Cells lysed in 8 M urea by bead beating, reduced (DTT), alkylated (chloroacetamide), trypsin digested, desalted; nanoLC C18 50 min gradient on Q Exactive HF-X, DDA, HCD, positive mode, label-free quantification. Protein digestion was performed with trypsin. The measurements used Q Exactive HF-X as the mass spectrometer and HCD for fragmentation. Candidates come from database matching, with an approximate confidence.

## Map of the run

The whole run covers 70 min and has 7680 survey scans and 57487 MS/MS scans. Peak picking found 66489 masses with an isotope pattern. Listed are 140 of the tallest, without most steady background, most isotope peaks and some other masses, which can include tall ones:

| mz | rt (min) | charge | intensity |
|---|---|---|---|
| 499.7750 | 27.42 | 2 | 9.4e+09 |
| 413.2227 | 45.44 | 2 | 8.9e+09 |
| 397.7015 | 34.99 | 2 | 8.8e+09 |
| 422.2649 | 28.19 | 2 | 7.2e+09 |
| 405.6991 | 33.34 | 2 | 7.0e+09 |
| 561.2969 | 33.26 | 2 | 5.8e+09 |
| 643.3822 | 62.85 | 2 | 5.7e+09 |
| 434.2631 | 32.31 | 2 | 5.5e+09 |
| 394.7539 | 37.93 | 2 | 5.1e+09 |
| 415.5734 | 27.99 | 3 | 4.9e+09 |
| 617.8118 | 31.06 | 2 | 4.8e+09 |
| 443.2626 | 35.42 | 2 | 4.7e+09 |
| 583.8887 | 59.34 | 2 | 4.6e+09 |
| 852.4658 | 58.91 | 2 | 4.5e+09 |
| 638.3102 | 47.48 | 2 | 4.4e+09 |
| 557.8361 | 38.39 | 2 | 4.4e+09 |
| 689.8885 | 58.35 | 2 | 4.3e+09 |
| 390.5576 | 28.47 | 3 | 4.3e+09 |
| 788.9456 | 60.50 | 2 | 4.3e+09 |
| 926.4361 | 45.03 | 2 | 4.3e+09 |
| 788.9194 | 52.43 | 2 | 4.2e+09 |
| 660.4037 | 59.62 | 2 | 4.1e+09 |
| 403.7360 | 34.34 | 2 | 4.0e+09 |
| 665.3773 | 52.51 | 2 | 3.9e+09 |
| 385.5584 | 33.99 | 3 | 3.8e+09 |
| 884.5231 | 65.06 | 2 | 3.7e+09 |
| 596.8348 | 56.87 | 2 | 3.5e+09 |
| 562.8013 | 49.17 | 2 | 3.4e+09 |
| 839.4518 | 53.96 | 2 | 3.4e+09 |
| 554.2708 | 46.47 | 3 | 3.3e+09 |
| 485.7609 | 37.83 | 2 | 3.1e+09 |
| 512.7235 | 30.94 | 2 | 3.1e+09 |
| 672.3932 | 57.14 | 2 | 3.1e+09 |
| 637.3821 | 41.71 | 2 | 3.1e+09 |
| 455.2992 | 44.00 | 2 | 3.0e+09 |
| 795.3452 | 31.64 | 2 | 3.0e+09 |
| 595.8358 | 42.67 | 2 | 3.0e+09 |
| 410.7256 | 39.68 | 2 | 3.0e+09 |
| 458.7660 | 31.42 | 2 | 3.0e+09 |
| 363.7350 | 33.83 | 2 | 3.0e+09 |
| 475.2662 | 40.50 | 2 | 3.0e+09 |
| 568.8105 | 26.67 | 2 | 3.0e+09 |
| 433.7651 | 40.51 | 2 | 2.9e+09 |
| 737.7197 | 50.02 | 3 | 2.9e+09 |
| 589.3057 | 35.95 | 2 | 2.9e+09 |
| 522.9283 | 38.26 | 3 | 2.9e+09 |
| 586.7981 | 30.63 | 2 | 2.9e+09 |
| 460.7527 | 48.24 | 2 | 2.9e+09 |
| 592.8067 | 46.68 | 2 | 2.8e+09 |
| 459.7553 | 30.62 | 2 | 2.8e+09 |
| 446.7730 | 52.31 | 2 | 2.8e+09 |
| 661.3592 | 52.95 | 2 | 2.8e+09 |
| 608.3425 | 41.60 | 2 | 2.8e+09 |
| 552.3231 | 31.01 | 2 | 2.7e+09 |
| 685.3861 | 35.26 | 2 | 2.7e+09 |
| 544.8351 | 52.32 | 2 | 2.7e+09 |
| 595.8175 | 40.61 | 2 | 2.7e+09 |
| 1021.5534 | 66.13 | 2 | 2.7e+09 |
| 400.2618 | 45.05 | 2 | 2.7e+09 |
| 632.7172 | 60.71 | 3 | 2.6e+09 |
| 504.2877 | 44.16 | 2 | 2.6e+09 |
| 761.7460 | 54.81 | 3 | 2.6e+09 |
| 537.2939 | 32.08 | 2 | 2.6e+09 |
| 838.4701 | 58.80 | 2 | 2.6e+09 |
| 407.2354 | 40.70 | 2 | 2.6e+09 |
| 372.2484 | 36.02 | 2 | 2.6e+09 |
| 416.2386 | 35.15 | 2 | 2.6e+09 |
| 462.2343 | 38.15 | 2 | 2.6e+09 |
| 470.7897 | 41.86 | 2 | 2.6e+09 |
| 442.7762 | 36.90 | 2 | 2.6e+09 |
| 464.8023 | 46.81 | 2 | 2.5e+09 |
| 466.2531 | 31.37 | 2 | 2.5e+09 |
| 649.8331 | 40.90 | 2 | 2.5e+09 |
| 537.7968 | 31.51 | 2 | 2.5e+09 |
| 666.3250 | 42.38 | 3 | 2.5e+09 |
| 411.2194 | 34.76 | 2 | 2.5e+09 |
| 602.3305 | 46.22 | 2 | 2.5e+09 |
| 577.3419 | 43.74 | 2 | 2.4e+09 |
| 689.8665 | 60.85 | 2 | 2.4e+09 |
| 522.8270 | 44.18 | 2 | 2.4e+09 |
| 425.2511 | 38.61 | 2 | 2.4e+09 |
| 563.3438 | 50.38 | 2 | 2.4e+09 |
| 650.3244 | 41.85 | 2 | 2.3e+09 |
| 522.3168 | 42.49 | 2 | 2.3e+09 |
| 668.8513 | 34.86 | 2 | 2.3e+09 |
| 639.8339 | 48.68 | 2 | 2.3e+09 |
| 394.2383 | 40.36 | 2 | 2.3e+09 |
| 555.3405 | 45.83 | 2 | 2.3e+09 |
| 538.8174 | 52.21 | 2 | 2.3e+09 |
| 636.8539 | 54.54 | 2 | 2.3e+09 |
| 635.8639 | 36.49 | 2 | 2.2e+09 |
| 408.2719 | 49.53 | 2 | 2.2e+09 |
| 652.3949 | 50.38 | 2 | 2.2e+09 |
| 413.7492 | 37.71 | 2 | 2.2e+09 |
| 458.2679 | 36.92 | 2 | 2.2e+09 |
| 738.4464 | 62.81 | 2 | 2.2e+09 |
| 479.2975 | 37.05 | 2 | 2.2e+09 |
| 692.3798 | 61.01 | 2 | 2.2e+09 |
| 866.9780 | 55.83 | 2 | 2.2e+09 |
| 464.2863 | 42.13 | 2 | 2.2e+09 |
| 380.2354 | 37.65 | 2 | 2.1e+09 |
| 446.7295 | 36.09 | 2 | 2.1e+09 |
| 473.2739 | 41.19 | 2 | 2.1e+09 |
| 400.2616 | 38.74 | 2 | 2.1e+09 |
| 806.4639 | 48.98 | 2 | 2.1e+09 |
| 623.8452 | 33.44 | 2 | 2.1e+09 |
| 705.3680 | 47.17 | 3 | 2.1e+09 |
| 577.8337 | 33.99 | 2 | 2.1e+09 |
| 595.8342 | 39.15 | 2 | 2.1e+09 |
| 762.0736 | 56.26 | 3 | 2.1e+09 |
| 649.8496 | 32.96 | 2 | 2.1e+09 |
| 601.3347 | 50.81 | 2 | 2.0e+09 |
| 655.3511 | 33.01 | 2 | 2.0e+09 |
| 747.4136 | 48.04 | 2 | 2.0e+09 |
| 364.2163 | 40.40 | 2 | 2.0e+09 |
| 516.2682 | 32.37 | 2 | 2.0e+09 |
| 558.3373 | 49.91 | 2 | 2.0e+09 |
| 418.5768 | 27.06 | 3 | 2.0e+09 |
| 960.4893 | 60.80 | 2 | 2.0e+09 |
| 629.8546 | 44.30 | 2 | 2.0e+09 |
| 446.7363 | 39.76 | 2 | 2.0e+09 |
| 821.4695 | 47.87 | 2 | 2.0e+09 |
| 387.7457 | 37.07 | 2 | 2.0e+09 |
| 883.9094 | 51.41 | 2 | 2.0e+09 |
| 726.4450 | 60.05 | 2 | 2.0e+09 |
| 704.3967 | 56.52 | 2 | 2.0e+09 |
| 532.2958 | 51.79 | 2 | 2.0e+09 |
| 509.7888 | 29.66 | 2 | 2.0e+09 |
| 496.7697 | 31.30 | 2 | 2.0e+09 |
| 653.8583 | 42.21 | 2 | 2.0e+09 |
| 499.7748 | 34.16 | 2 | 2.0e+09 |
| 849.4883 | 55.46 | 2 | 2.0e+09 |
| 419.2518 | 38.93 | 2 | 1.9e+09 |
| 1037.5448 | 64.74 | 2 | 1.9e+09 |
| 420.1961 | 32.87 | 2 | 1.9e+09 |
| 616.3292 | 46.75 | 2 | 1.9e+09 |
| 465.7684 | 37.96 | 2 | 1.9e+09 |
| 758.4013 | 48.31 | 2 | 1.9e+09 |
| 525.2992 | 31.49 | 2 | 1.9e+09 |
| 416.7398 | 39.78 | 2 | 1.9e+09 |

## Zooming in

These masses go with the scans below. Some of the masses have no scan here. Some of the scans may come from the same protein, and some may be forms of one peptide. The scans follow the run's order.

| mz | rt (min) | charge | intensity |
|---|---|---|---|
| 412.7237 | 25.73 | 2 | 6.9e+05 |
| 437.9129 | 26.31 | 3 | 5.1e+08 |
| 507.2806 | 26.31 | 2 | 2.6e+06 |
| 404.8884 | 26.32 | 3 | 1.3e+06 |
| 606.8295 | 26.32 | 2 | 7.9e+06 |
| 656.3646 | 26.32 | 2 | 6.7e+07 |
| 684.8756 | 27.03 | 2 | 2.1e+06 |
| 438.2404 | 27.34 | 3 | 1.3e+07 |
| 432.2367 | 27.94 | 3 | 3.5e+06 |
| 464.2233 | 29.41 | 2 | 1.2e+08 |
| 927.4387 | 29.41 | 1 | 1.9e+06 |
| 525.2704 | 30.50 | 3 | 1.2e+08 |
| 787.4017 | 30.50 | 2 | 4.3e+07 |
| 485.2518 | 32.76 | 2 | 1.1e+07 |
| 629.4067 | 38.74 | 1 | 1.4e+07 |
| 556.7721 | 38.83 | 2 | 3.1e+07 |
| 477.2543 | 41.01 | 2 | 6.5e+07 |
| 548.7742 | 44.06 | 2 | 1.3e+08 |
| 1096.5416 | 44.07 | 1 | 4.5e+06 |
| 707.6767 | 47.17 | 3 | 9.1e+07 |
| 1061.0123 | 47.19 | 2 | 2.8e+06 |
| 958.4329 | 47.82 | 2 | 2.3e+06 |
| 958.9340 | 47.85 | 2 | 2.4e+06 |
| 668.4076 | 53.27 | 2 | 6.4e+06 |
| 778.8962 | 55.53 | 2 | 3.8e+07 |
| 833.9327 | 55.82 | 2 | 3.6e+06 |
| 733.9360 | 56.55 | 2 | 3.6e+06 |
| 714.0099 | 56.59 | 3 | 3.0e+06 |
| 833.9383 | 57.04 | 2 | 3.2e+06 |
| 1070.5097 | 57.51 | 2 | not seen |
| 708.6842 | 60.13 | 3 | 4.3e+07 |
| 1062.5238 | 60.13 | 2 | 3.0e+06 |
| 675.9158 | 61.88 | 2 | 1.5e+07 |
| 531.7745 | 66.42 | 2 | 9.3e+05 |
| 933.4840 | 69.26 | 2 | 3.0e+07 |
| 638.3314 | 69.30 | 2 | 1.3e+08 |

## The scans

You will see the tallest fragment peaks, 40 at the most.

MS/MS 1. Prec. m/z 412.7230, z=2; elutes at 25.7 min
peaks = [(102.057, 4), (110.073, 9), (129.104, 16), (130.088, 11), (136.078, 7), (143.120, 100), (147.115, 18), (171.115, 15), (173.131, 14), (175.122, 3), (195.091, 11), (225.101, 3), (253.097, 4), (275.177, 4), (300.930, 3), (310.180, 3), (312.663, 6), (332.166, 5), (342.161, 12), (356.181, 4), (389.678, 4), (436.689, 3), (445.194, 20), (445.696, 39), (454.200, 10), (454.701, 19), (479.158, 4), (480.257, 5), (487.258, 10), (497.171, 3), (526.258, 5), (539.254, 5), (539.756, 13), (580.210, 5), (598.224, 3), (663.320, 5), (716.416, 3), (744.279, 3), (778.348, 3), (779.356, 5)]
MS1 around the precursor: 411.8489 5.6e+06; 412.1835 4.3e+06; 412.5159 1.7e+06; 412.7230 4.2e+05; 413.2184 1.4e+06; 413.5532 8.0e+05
Putative IDs:
1. ISHPDAGK - 99%
Fragment ions:
y1 147.115
y3 275.177
y5 487.258
y6^2+ 312.663
y7^2+ 356.181
y1-H2O 129.104
y1-NH3 130.088
a2 173.131
Imm-H 110.073

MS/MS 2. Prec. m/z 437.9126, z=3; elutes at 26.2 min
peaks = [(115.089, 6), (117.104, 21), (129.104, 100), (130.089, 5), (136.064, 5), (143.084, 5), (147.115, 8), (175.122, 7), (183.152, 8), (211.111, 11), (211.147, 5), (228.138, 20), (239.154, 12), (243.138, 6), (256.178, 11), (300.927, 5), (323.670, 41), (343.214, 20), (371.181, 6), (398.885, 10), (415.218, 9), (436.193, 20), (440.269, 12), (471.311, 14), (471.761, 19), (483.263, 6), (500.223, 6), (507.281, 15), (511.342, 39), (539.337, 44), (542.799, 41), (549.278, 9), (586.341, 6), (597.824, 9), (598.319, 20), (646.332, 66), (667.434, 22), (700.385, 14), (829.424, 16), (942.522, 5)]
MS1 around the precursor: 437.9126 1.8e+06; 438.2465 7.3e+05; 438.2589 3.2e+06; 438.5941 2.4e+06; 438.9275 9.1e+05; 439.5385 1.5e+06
Putative IDs:
1. VQAALENDKPAR - 99%
Fragment ions:
y1 175.122
y3 343.214
y4 471.311
y5 586.341
y6 700.385
y7 829.424
y7^2+ 415.218
y8 942.522
y8^2+ 471.761
y9^2+ 507.281
y10^2+ 542.799
b2 228.138
y11-H2O^2+ 597.824
y11-NH3^2+ 598.319
b2-NH3 211.111

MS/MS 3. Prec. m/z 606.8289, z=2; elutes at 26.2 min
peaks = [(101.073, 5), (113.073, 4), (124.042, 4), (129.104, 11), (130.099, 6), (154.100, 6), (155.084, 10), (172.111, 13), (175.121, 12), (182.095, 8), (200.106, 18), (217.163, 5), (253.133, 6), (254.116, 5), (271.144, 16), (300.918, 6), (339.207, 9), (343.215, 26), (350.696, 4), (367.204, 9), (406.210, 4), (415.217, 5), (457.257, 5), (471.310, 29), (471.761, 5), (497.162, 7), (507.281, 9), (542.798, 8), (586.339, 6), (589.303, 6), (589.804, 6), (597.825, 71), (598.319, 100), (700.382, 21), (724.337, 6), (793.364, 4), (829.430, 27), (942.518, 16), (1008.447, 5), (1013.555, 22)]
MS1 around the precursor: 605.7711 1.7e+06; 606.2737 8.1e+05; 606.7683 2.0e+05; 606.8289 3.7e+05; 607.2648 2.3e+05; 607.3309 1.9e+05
Relative to scan 2, this peptide measures about 99.07 Da lighter. The two peak together, so the shorter may have broken off the longer in the ion source. The peaks in common include scan 2's y5, y6, y7, y7^2+, y8, y8^2+, y9^2+ and y10^2+.
Putative IDs:
1. QAALENDKPAR - 99%
Fragment ions:
y1 175.121
y3 343.215
y4 471.310
y5 586.339
y6 700.382
y6^2+ 350.696
y7 829.430
y7^2+ 415.217
y8 942.518
y8^2+ 471.761
y9 1013.555
y9^2+ 507.281
y10^2+ 542.798
b2 200.106
b3 271.144
y7-H2O^2+ 406.210
b2-H2O 182.095
b3-H2O 253.133
b3-NH3 254.116
b4-NH3 367.204
b7-H2O 724.337
a1 101.073
a2 172.111
p-H2O^2+ 597.825
p-NH3^2+ 598.319

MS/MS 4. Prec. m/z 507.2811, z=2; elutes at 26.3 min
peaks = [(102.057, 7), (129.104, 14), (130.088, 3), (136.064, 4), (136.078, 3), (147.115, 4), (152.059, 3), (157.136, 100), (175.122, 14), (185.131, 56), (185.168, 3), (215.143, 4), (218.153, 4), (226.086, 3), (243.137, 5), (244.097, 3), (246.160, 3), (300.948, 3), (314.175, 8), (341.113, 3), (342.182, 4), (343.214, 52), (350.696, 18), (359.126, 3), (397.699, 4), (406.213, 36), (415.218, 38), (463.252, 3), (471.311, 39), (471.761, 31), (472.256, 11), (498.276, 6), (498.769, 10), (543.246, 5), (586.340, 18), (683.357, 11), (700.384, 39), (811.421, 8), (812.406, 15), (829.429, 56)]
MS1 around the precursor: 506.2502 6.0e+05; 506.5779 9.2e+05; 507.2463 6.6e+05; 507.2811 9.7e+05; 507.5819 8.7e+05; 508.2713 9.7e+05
Compared with scan 3, this peptide measures about 199.10 Da lighter. The two peak together, so the shorter may have broken off the longer in the ion source. The peaks in common include that scan's y3, y4, y5, y6, y6^2+, y7, y7^2+ and y8^2+.
Putative IDs:
1. ALENDKPAR - 99%
Fragment ions:
y1 175.122
y2 246.160
y3 343.214
y4 471.311
y5 586.340
y6 700.384
y6^2+ 350.696
y7 829.429
y7^2+ 415.218
y8^2+ 471.761
b2 185.131
b3 314.175
b5 543.246
y6-NH3 683.357
y6-NH3^2+ 342.182
y7-H2O 811.421
y7-NH3 812.406
y7-H2O^2+ 406.213
y8-NH3^2+ 463.252
a2 157.136
p-H2O^2+ 498.276
p-NH3^2+ 498.769
internal LE-CO 215.143
internal EN-H2O 226.086
internal LE 243.137
internal EN 244.097
internal END-H2O 341.113
internal END 359.126
Imm-E 102.057

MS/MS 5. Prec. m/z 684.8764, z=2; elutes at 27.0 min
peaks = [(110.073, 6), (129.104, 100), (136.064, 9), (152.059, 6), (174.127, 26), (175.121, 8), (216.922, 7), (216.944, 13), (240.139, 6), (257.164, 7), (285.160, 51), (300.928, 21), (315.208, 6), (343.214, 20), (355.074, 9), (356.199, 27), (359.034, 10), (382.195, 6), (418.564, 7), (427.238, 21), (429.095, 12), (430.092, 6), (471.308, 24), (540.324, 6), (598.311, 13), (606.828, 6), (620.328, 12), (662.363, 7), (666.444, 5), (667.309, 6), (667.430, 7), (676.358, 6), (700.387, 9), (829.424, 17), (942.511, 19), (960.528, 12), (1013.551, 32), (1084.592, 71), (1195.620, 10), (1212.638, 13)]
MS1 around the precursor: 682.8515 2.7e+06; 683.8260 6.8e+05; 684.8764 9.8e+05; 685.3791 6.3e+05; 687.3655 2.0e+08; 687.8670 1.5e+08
Against scan 2, the neutral mass is about 57.02 Da heavier. Recurring here: that scan's y1, y3, y4, y6, y7 and y8. Moved by the same mass: that scan's b2 to 285.160.
Putative IDs:
1. [Carbamidomethyl]-VQAALENDKPAR - 85%
2. something unlisted - 15%
Fragment ions:
y1 175.121
y3 343.214
y4 471.308
y6 700.387
y7 829.424
y8 942.511
y9 1013.551
y10 1084.592
y11 1212.638
y11^2+ 606.828
b2 285.160
b3 356.199
b4 427.238
b5 540.324
y11-NH3 1195.620
y11-NH3^2+ 598.311
a1 129.104
a2 257.164
p-NH3^2+ 676.358

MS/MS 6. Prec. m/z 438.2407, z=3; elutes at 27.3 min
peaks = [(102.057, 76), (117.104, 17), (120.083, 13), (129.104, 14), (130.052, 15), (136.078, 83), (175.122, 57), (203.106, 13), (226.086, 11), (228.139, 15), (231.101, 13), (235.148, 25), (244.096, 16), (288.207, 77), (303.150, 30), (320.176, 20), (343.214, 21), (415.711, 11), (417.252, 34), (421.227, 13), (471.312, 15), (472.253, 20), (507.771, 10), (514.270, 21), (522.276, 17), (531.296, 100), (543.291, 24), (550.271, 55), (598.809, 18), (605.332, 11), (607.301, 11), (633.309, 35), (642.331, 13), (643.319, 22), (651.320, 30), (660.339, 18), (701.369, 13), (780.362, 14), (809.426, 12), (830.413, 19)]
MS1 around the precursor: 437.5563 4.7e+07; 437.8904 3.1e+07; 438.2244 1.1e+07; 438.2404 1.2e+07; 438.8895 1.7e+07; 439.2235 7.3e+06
Relative to scan 2, the neutral mass is about 0.98 Da heavier. The peaks in common include that scan's b2, y1, y3 and y4. Shifted by that mass, divided by the ion's charge: scan 2's y6 to 701.369, y7 to 830.413, y7^2+ to 415.711, y8^2+ to 472.253, y9^2+ to 507.771.
Putative IDs:
1. VQAALEN[Deamidated]DKPAR - 95%
Fragment ions:
y1 175.122
y3 343.214
y4 471.312
y6 701.369
y7 830.413
y7^2+ 415.711
y8^2+ 472.253
y9^2+ 507.771
y10^2+ 543.291
b2 228.139
y11-NH3^2+ 598.809
Imm-E 102.057

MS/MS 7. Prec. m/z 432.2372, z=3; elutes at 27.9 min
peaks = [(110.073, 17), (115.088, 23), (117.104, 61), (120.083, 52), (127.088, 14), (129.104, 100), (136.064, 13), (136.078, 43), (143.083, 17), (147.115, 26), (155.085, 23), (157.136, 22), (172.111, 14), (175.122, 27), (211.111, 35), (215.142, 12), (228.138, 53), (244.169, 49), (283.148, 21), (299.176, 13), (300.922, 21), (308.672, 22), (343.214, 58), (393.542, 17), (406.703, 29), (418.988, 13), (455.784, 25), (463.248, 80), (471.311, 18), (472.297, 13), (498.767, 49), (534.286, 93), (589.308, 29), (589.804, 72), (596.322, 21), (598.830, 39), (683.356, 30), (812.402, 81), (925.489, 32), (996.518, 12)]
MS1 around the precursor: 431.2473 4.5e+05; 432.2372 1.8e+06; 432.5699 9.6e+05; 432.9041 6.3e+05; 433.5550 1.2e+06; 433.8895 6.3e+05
Relative to scan 2, this peptide measures about 17.03 Da lighter. The peaks in common include that scan's b2, y1, y3 and y4. Moved by the same mass, divided by the ion's charge: that scan's y6 to 683.356, y7 to 812.402, y7^2+ to 406.703, y8 to 925.489, y8^2+ to 463.248.
Putative IDs:
1. VQAALEN[Ammonia-loss]DKPAR - 75%
2. something unlisted - 25%
Fragment ions:
y1 175.122
y3 343.214
y3^2+ 172.111
y4 471.311
y6 683.356
y7 812.402
y7^2+ 406.703
y8 925.489
y8^2+ 463.248
y9 996.518
y9^2+ 498.767
y10^2+ 534.286
b2 228.138
b3 299.176
y11-H2O^2+ 589.308
y11-NH3^2+ 589.804
b2-NH3 211.111
internal AA-CO 115.088
internal AA 143.083

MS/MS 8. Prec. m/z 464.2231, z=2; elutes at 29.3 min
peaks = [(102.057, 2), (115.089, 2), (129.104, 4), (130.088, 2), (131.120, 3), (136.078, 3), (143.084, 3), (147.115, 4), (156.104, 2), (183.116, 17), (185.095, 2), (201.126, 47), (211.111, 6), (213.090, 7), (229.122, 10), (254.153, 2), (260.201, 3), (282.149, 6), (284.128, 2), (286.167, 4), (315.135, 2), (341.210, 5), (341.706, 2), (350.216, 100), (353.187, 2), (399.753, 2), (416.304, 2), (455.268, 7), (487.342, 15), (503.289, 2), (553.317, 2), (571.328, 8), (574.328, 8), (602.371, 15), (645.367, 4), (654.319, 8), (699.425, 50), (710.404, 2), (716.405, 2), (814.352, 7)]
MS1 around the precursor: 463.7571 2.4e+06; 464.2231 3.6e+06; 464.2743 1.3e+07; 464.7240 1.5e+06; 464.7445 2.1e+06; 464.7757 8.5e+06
Putative IDs:
1. IC[Carbamidomethyl]SGSFEK - 90%
Fragment ions:
y1 147.115
y6 654.319
y7 814.352
y1-NH3 130.088

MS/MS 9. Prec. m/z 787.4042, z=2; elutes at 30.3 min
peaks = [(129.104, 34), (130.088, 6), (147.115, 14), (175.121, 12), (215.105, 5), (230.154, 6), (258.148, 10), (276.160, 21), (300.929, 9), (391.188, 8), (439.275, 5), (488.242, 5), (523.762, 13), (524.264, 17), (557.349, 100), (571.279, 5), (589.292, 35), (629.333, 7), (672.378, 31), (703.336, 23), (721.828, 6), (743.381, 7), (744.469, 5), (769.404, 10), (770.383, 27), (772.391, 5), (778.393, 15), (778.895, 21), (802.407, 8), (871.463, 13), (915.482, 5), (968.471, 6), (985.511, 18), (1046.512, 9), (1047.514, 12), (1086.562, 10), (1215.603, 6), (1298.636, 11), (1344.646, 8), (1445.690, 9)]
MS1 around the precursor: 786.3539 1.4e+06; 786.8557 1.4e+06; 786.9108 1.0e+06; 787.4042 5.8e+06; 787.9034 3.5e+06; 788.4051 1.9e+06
Putative IDs:
1. KTEEGNLVNPTDEK - 99%
Fragment ions:
y1 147.115
y2 276.160
y3 391.188
y5 589.292
y6 703.336
y7 802.407
y8 915.482
y10 1086.562
y11 1215.603
y12 1344.646
y13 1445.690
b2 230.154
b4 488.242
b7 772.391
b8 871.463
b9 985.511
b12 1298.636
y1-H2O 129.104
y1-NH3 130.088
y2-H2O 258.148
y5-H2O 571.279
p-H2O^2+ 778.393
p-NH3^2+ 778.895

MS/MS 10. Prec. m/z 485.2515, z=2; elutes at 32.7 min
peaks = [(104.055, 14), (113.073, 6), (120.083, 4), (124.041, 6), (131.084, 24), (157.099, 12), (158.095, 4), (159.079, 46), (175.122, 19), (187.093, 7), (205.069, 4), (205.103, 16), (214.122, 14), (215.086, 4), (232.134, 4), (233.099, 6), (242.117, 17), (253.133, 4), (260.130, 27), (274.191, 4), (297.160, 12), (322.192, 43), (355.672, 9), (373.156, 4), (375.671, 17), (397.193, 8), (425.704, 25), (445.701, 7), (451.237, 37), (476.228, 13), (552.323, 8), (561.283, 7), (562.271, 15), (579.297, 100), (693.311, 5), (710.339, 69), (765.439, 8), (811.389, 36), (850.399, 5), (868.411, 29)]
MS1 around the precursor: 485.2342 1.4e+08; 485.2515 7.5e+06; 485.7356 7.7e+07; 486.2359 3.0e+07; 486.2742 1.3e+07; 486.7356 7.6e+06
Putative IDs:
1. GM[Oxidation]NVYLTR - 90%
Fragment ions:
y1 175.122
y4 552.323
y6 765.439
y1-NH3 158.095
Imm-M 104.055

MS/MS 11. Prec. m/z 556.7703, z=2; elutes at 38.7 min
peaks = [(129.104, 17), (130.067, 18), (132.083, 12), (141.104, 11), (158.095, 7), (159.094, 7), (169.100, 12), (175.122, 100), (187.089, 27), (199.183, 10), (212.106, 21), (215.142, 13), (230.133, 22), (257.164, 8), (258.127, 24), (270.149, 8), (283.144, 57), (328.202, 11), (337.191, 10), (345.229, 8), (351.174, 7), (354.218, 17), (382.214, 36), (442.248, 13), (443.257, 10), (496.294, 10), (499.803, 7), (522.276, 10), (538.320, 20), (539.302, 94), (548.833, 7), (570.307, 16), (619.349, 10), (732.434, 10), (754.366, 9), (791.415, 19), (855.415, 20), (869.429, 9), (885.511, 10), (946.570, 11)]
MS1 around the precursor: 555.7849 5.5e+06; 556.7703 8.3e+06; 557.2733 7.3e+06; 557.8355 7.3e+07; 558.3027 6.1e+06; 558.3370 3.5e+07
Putative IDs:
1. AWTFQQGM[Oxidation]K - 90%
Fragment ions:
y3 351.174
y6 754.366
y7 855.415
b2 258.127
a2 230.133
Imm-W 159.094

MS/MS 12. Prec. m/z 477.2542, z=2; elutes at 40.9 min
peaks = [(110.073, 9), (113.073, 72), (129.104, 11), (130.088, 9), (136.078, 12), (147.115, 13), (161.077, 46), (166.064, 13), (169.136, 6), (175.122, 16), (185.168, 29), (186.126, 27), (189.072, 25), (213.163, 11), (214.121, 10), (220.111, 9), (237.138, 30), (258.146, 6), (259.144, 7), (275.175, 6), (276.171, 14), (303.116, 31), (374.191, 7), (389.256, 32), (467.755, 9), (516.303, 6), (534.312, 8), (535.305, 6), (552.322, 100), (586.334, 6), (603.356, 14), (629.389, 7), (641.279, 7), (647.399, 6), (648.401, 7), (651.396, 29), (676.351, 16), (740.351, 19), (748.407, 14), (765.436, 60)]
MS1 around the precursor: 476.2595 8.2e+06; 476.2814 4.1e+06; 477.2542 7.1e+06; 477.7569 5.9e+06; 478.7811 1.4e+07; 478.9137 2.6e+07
Compared with scan 10, the neutral mass is about 15.99 Da lighter. Shared peaks include scan 10's y1, y4 and y6.
Putative IDs:
1. GMNVYLTR - 99%
Fragment ions:
y1 175.122
y2 276.171
y3 389.256
y4 552.322
y5 651.396
y6 765.436
b2 189.072
b3 303.116
y2-NH3 259.144
y4-H2O 534.312
y6-NH3 748.407
a2 161.077
internal NV-CO 186.126
internal NV 214.121
Imm-Y 136.078

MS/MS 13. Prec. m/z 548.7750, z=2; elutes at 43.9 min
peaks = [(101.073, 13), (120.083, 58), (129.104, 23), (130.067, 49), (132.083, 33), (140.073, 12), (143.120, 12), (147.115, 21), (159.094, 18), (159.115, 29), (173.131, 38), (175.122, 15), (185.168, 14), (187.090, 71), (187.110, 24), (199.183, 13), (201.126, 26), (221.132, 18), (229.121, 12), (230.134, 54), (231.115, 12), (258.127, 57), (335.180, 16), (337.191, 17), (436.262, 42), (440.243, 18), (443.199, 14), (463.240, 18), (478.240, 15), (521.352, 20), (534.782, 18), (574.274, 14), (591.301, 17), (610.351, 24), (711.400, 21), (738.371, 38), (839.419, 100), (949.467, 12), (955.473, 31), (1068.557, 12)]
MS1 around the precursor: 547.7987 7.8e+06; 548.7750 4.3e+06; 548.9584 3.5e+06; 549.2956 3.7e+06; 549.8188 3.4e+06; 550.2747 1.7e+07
Compared with scan 11, this peptide measures about 15.99 Da lighter. Recurring here: that scan's b2. Moved by the same mass: scan 11's y3 to 335.180, y6 to 738.371, y7 to 839.419.
Putative IDs:
1. AWTFQQGMK - 99%
Fragment ions:
y1 147.115
y3 335.180
y4 463.240
y5 591.301
y6 738.371
y7 839.419
b2 258.127
y1-H2O 129.104
y5-NH3 574.274
a2 230.134
Imm-Q 101.073
Imm-F 120.083
Imm-W 159.094

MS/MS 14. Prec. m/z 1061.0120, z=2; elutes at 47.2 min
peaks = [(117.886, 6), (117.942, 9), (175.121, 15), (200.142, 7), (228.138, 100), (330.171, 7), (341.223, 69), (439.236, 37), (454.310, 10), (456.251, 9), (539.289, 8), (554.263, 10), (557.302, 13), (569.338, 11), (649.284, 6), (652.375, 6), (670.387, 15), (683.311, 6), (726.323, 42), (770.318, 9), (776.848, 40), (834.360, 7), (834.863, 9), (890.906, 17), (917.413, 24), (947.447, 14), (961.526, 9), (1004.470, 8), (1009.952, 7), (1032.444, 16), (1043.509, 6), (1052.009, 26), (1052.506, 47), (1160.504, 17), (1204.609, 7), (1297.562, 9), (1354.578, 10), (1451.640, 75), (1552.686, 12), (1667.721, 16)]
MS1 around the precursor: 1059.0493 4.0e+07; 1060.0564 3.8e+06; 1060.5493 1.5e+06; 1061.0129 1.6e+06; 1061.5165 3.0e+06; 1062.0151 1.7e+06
Putative IDs:
1. INILDTPGHQDFSEDTYR - 99%
Fragment ions:
y1 175.121
y3 439.236
y4 554.263
y5 683.311
y7 917.413
y8 1032.444
y9 1160.504
y10 1297.562
y10^2+ 649.284
y11 1354.578
y12 1451.640
y12^2+ 726.323
y13 1552.686
y13^2+ 776.848
y14 1667.721
y14^2+ 834.360
y15^2+ 890.906
y16^2+ 947.447
y17^2+ 1004.470
b2 228.138
b3 341.223
b4 454.310
b5 569.338
b6 670.387
b9 961.526
b11 1204.609
b6-H2O 652.375
a2 200.142
p-H2O^2+ 1052.009
p-NH3^2+ 1052.506
internal LDT 330.171
internal NILD 456.251
y14^2+ isotope 834.863

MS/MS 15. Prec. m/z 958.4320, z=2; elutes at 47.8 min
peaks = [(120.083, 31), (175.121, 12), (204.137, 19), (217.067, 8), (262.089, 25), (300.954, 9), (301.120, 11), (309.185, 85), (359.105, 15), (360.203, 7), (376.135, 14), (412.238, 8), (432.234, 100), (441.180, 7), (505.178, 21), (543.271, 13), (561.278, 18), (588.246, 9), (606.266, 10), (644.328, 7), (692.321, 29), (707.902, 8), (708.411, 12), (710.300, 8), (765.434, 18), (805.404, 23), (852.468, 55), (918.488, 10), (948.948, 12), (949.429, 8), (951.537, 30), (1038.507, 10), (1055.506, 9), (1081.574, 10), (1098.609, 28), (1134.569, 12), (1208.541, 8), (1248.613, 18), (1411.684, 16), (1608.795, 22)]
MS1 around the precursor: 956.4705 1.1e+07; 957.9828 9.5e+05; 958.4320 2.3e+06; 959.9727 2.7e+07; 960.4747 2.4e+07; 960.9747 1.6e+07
Putative IDs:
1. M[Oxidation]NNEYNSEIIMEPMGK - 99%
Fragment ions:
y2 204.137
y4 432.234
y5 561.278
y6 692.321
y7 805.404
y8 918.488
y10 1134.569
y11 1248.613
y12 1411.684
b2 262.089
b3 376.135
b4 505.178
y5-H2O 543.271
b3-NH3 359.105
b4-CH4SO 441.180
p-H2O^2+ 949.429

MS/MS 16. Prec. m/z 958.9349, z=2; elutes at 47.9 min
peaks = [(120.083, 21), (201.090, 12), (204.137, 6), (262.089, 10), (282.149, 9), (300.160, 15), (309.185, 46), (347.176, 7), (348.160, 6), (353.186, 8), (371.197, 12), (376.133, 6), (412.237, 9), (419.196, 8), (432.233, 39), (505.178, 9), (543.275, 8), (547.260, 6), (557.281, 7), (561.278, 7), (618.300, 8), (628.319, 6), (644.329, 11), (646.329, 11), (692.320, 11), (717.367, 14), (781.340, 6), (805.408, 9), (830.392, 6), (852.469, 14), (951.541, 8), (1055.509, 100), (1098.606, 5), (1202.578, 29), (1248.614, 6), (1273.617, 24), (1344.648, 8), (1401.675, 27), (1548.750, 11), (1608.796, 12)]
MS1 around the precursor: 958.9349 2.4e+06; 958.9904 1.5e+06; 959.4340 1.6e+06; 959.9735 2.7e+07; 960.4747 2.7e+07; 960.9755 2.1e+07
Putative IDs:
1. M[Oxidation]NNEYNSEIIMEPMGK isolated at M+1 - 99%
Fragment ions:
y2 204.137
y4 432.233
y5 561.278
y6 692.320
y7 805.408
y11 1248.614
b2 262.089
b3 376.133
b4 505.178

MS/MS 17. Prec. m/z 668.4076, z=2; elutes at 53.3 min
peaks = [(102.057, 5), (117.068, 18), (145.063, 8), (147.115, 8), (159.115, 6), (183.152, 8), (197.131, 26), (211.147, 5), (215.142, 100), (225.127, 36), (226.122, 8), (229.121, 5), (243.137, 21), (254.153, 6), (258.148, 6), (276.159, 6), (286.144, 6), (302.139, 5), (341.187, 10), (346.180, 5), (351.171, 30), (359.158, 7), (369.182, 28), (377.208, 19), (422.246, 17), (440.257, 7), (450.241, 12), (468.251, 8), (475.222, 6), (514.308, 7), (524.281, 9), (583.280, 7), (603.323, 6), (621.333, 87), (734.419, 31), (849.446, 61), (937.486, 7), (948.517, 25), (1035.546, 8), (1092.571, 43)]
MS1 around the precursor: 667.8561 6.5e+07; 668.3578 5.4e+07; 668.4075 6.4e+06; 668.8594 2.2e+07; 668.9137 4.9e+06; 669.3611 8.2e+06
Putative IDs:
1. PLTAGIVGLPNVGK - 90%
Fragment ions:
y1 147.115
y5 514.308
b2 211.147
b5 440.257
b5-H2O 422.246
a2 183.152

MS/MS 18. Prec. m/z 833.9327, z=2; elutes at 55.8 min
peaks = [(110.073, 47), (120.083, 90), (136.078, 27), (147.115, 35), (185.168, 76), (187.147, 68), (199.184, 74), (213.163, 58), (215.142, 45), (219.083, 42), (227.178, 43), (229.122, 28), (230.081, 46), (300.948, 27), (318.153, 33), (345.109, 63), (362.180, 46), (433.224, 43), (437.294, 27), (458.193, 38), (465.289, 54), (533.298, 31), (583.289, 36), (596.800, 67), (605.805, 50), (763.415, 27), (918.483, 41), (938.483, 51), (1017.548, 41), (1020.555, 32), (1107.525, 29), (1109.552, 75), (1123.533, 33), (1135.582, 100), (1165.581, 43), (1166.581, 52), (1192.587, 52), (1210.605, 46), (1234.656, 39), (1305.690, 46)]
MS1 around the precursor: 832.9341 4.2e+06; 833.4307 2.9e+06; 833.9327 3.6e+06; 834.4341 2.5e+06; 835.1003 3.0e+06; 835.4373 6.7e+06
Putative IDs:
1. TLM[Oxidation]AVDSAVMVIDSAK - 99%
Fragment ions:
y1 147.115
y5 533.298
y7 763.415
y10 1020.555
y11 1135.582
y12 1234.656
y13 1305.690
b2 215.142
b3 362.180
a2 187.147
internal M[Oxidation]AV 318.153

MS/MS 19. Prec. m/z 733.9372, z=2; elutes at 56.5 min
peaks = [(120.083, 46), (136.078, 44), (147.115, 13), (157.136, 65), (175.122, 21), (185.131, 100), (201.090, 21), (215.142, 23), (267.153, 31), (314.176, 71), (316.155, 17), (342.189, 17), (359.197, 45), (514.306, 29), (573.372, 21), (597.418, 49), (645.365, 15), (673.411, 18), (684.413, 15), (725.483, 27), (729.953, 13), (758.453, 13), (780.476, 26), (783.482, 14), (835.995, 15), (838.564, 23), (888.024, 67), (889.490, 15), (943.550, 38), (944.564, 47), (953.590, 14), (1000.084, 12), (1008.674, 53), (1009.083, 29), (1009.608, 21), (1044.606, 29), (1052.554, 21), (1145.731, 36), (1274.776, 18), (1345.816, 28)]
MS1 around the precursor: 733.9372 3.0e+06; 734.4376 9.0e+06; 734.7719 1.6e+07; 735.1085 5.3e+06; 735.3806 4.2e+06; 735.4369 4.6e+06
Putative IDs:
1. MPLTAGIVGLPNVGK - 90%
Fragment ions:
y1 147.115
y5 514.306
y7 684.413
y8 783.482
y10 953.590
b3 342.189
Likely also present: IAELSQTIAEHGLIQPIIVR/3 at m/z 734.44, with y1 175.122, b2 185.131, b3 314.176, y5 597.418, y7 838.564, y9 1008.674, y10 1145.731, y11 1274.776, y12 1345.816

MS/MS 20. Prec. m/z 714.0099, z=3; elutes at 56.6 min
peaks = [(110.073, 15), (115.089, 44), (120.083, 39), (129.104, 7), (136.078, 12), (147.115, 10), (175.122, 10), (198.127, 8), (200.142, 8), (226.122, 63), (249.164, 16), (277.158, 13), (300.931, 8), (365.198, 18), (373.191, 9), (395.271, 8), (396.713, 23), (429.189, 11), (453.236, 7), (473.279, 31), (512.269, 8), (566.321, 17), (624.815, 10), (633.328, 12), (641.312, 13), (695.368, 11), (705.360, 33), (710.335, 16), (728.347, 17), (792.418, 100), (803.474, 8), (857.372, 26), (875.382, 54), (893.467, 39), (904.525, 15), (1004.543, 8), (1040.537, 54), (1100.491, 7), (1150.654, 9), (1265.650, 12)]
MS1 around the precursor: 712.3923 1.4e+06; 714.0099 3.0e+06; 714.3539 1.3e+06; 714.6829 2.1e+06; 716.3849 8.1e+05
Putative IDs:
1. NLHFESM[Oxidation]PQFTPELFMR - 90%
Fragment ions:
y1 175.122
y3 453.236
y4 566.321
y5 695.368
y6 792.418
y6^2+ 396.713
y7 893.467
y8 1040.537
y10 1265.650
y10^2+ 633.328
b3 365.198
b4 512.269
b5 641.312
b6 728.347
b7 875.382
b9 1100.491
y10-NH3^2+ 624.815
b6-H2O 710.335
b7-H2O 857.372
b7-H2O^2+ 429.189
a2 200.142
internal PQ-CO 198.127
internal PQ 226.122
internal PQF 373.191
Imm-H 110.073
Imm-F 120.083

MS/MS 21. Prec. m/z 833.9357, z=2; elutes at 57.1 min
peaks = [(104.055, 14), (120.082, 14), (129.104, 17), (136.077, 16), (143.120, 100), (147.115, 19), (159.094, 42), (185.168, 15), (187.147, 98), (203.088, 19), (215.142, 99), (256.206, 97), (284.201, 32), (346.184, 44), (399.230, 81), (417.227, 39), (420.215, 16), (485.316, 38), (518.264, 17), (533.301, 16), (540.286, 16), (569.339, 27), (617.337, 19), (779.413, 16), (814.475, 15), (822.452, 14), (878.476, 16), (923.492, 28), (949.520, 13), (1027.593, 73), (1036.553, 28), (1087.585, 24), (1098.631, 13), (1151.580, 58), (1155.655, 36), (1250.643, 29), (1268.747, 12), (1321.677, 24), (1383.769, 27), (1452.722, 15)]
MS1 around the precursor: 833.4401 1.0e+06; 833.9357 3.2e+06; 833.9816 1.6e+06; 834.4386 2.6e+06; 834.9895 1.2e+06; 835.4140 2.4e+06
The same precursor as scan 18. A modification may sit on another residue here, which would move the fragments between the two sites. The peaks in common include scan 18's b2, y1 and y5.
Putative IDs:
1. TLMAVDSAVM[Oxidation]VIDSAK - 99%
Fragment ions:
y1 147.115
y4 420.215
y5 533.301
y7 779.413
y8 878.476
y9 949.520
y10 1036.553
y11 1151.580
y12 1250.643
y13 1321.677
y14 1452.722
b2 215.142
b3 346.184
b4 417.227
y1-H2O 129.104
y8-CH4SO 814.475
y11-CH4SO 1087.585
a2 187.147
Imm-M 104.055

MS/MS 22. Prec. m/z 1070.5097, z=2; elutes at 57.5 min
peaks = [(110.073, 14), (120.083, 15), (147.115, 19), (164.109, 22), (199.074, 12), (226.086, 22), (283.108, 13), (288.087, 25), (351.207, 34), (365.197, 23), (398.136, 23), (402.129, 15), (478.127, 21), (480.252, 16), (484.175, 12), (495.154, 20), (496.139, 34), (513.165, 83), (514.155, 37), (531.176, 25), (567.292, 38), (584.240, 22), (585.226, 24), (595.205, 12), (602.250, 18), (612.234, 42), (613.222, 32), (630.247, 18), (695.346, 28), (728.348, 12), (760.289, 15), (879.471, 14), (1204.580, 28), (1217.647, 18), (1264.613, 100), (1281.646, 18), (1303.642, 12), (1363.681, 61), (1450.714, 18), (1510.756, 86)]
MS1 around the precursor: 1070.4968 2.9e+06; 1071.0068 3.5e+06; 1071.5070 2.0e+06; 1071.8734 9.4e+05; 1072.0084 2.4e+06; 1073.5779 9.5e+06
Putative IDs:
1. NLHFESMPQFTPELFM[Oxidation]R - 55%
2. NLHFESM[Oxidation]PQFTPELFMR - 5%
3. something unlisted - 40%
Too few site-determining ions to place the modification firmly.
Fragment ions for the first candidate:
y10 1281.646
b3 365.197
b6 728.348
y10-NH3 1264.613
Imm-H 110.073
Imm-F 120.083

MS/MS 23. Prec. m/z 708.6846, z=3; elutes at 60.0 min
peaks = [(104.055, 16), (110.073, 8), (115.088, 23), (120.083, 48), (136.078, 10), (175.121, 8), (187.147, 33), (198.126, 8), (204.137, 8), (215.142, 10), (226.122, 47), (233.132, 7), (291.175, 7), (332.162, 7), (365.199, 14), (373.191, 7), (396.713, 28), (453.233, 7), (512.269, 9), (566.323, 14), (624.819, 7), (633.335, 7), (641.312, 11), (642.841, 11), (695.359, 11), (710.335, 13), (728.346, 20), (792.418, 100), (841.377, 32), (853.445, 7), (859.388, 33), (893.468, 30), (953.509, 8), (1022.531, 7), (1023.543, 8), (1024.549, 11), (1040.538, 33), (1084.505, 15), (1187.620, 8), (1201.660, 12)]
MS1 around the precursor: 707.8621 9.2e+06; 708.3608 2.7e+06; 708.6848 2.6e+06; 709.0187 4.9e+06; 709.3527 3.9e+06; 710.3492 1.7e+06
Compared with scan 20, the neutral mass is about 15.98 Da lighter. Recurring here: that scan's y3, y4, y5, y6, y6^2+, y7, y8 and y10^2+. Moved by the same mass: scan 20's b7 to 859.388, b9 to 1084.505.
Putative IDs:
1. NLHFESMPQFTPELFMR - 99%
Fragment ions:
y1 175.121
y3 453.233
y4 566.323
y5 695.359
y6 792.418
y6^2+ 396.713
y7 893.468
y8 1040.538
y10^2+ 633.335
b3 365.199
b4 512.269
b5 641.312
b6 728.346
b7 859.388
b9 1084.505
y8-H2O 1022.531
y10-NH3^2+ 624.819
b6-H2O 710.335
b7-H2O 841.377
internal PQ-CO 198.126
internal PQ 226.122
internal PQF 373.191
Imm-M 104.055
Imm-H 110.073
Imm-F 120.083
y8-H2O isotope 1023.543

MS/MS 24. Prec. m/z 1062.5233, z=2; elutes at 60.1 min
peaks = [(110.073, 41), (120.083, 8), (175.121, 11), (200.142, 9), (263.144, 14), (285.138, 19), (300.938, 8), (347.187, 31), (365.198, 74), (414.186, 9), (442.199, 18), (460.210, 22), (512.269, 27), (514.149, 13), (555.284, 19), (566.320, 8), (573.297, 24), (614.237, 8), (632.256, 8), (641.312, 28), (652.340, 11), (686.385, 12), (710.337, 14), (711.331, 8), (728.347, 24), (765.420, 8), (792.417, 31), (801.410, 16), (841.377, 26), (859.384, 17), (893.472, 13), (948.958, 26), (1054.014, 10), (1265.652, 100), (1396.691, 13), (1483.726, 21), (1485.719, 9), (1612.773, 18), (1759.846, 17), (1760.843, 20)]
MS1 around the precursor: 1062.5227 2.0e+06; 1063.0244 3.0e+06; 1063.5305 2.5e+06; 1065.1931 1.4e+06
Same neutral mass as scan 23, at another charge and at about the same time. Shared peaks include scan 23's b4, b5, b6, b7, y1, y4, y6 and y7.
Putative IDs:
1. NLHFESMPQFTPELFMR - 99%
Fragment ions:
y1 175.121
y4 566.320
y6 792.417
y7 893.472
y10 1265.652
y11 1396.691
y12 1483.726
y13 1612.773
y14 1759.846
y15^2+ 948.958
b3 365.198
b4 512.269
b5 641.312
b6 728.347
b7 859.384
b3-H2O 347.187
b6-H2O 710.337
b7-H2O 841.377
a2 200.142
p-NH3^2+ 1054.014
internal HF 285.138
internal HFE 414.186
Imm-H 110.073
Imm-F 120.083
y14 isotope 1760.843

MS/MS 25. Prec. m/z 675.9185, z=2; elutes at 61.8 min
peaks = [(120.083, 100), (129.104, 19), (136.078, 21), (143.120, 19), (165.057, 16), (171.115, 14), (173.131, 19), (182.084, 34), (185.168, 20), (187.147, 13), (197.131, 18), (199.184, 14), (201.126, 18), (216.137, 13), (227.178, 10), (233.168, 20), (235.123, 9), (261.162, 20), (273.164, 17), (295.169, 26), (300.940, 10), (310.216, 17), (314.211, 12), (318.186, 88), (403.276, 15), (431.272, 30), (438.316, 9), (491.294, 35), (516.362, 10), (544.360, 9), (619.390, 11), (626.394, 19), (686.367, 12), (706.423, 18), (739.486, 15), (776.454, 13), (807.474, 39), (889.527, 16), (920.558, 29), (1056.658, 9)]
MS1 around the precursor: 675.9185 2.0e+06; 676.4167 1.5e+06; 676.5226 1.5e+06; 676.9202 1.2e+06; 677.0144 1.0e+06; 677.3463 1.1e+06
Putative IDs:
1. GLFLLTSKPVLY - 99%
Fragment ions:
y1 182.084
y2 295.169
y4 491.294
y5 619.390
y6 706.423
y7 807.474
y8 920.558
b2 171.115
b3 318.186
b4 431.272
b5 544.360
b10 1056.658
a2 143.120
a4 403.276
a5 516.362
internal PV 197.131
internal LL-CO 199.184
internal SK 216.137
internal LL 227.178
internal LF-CO 233.168
internal LF 261.162
internal PVL 310.216
internal KPVL 438.316
Imm-F 120.083
Imm-Y 136.078

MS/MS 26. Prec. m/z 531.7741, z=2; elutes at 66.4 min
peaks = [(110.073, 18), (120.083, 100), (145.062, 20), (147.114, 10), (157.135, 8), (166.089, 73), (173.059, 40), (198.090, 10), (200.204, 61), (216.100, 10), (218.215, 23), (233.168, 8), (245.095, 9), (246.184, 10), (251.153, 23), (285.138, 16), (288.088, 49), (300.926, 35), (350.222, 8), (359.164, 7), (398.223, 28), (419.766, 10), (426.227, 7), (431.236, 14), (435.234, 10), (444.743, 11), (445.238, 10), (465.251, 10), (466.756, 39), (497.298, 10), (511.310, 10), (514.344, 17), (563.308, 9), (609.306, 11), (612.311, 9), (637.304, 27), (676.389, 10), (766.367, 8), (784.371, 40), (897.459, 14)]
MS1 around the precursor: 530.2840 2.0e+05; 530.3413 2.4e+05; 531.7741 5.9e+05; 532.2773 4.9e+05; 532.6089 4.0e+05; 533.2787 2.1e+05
Putative IDs:
1. DGDVLHFLF - 99%
Fragment ions:
y1 166.089
y4 563.308
y5 676.389
b2 173.059
b3 288.088
b6 637.304
b7 784.371
b8 897.459
y8-H2O^2+ 465.251
b7-H2O 766.367
a2 145.062
a6 609.306
internal LH 251.153
internal HF 285.138
internal VLH 350.222
internal LHF 398.223
internal LHFL 511.310
Imm-H 110.073
Imm-F 120.083

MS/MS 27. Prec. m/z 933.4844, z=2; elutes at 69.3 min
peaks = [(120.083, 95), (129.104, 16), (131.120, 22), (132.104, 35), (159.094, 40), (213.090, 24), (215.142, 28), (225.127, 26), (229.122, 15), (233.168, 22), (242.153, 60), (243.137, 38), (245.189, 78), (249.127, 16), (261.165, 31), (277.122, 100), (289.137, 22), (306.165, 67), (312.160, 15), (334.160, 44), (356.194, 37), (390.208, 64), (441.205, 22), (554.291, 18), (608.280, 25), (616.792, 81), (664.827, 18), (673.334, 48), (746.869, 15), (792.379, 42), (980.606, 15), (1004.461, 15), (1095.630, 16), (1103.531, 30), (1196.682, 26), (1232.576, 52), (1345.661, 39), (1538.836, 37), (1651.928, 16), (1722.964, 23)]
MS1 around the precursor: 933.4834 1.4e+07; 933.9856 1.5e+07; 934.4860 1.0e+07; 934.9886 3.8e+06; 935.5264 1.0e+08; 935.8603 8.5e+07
Putative IDs:
1. WFTDKNPDVELFELI - 99%
Fragment ions:
y1 132.104
y2 245.189
b2 334.160
b6 792.379
b8 1004.461
b9 1103.531
b10 1232.576
b10^2+ 616.792
b11 1345.661
b11^2+ 673.334
b12^2+ 746.869
b10-NH3^2+ 608.280
b11-NH3^2+ 664.827
a2 306.165
internal PD 213.090
internal EL-CO 215.142
internal EL-H2O 225.127
internal VE 229.122
internal LF-CO 233.168
internal EL 243.137
internal FT 249.127
internal LF 261.165
internal FE 277.122
internal PDV 312.160
internal ELF 390.208
internal PDVE 441.205
internal PDVEL 554.291
Imm-F 120.083
Imm-W 159.094

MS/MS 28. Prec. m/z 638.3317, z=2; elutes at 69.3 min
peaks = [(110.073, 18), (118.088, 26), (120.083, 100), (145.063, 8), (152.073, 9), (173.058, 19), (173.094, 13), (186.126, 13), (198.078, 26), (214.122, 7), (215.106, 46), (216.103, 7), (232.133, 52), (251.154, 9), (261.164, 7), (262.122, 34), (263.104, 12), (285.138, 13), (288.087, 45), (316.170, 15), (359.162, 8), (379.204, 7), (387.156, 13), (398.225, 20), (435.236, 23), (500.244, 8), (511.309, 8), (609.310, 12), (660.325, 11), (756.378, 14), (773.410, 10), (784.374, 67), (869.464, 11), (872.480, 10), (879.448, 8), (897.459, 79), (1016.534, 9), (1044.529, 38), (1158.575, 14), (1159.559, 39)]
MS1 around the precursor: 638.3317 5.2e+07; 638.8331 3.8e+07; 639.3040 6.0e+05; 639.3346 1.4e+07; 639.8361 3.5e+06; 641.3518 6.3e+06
Relative to scan 26, this peptide measures about 213.12 Da heavier. The peaks in common include scan 26's b2, b3, b7 and b8. Moved by the same mass: scan 26's y1 to 379.204 (y3 here).
Putative IDs:
1. DGDVLHFLFNV - 99%
Fragment ions:
y1 118.088
y2 232.133
y3 379.204
b2 173.058
b3 288.087
b4 387.156
b5 500.244
b7 784.374
b8 897.459
b9 1044.529
b10 1158.575
y2-H2O 214.122
y2-NH3 215.106
y7-NH3 872.480
b8-H2O 879.448
a2 145.063
a4 359.162
a7 756.378
a8 869.464
a9 1016.534
internal LH 251.154
internal FL 261.164
internal FN 262.122
internal HF 285.138
internal LHF 398.225
internal LHFL 511.309
Imm-H 110.073
Imm-F 120.083

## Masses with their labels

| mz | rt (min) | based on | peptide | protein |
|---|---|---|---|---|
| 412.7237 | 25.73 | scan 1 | ISHPDAGK | prfC |
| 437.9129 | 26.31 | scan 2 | VQAALENDKPAR | engD |
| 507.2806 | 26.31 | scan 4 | ALENDKPAR | engD |
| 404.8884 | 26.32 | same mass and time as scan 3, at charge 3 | QAALENDKPAR | engD |
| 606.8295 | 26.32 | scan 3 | QAALENDKPAR | engD |
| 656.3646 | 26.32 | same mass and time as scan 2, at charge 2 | VQAALENDKPAR | engD |
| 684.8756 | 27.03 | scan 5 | [Carbamidomethyl]-VQAALENDKPAR | engD |
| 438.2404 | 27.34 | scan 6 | VQAALEN[Deamidated]DKPAR | engD |
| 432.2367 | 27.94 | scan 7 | VQAALEN[Ammonia-loss]DKPAR (uncertain) | engD, if the peptide is right |
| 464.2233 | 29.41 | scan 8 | IC[Carbamidomethyl]SGSFEK | prfC |
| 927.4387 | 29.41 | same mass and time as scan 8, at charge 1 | IC[Carbamidomethyl]SGSFEK | prfC |
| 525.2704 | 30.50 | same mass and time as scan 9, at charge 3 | KTEEGNLVNPTDEK | prfC |
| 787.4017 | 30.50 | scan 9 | KTEEGNLVNPTDEK | prfC |
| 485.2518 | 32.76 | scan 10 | GM[Oxidation]NVYLTR | prfC |
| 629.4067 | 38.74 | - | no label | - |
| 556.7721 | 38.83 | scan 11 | AWTFQQGM[Oxidation]K | engD |
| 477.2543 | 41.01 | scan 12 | GMNVYLTR | prfC |
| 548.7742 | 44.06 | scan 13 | AWTFQQGMK | engD |
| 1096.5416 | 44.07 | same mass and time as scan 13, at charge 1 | AWTFQQGMK | engD |
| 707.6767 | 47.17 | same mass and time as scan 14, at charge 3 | INILDTPGHQDFSEDTYR | prfC |
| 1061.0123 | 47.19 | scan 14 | INILDTPGHQDFSEDTYR | prfC |
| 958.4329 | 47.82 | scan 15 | M[Oxidation]NNEYNSEIIMEPMGK | prfC |
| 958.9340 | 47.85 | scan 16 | M[Oxidation]NNEYNSEIIMEPMGK isolated at M+1 | prfC |
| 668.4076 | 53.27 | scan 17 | PLTAGIVGLPNVGK | engD |
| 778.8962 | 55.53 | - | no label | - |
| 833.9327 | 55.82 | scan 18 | TLM[Oxidation]AVDSAVMVIDSAK | prfC |
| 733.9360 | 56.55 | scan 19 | MPLTAGIVGLPNVGK | engD |
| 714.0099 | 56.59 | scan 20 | NLHFESM[Oxidation]PQFTPELFMR | prfC |
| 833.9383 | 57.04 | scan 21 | TLMAVDSAVM[Oxidation]VIDSAK | prfC |
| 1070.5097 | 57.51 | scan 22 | NLHFESMPQFTPELFM[Oxidation]R (uncertain) | prfC, if the peptide is right |
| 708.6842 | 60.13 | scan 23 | NLHFESMPQFTPELFMR | prfC |
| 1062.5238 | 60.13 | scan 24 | NLHFESMPQFTPELFMR | prfC |
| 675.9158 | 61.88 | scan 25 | GLFLLTSKPVLY | engD |
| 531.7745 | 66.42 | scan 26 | DGDVLHFLF | engD |
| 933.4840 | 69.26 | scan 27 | WFTDKNPDVELFELI | prfC |
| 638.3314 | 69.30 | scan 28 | DGDVLHFLFNV | engD |

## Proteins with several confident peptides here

- Scans 1, 8, 9, 10, 12, 14, 15, 16, 18, 20, 21, 23, 24 and 27: 9 peptides of Peptide chain release factor 3 (prfC, A0A1D2K1X5). These scans cover residues 18-25, 83-116, 281-294, 319-334, 384-400, 453-468 and 510-524 of its 524 residues. Scan 22 may belong here too.
- Scans 2, 3, 4, 5, 6, 11, 13, 17, 19, 25, 26 and 28: 9 peptides of Ribosome-binding ATPase YchF (engD, A0A1D2KFK5). These scans cover residues 1-15, 168-179, 193-204, 295-303 and 356-366 of its 366 residues. Scan 7 may belong here too.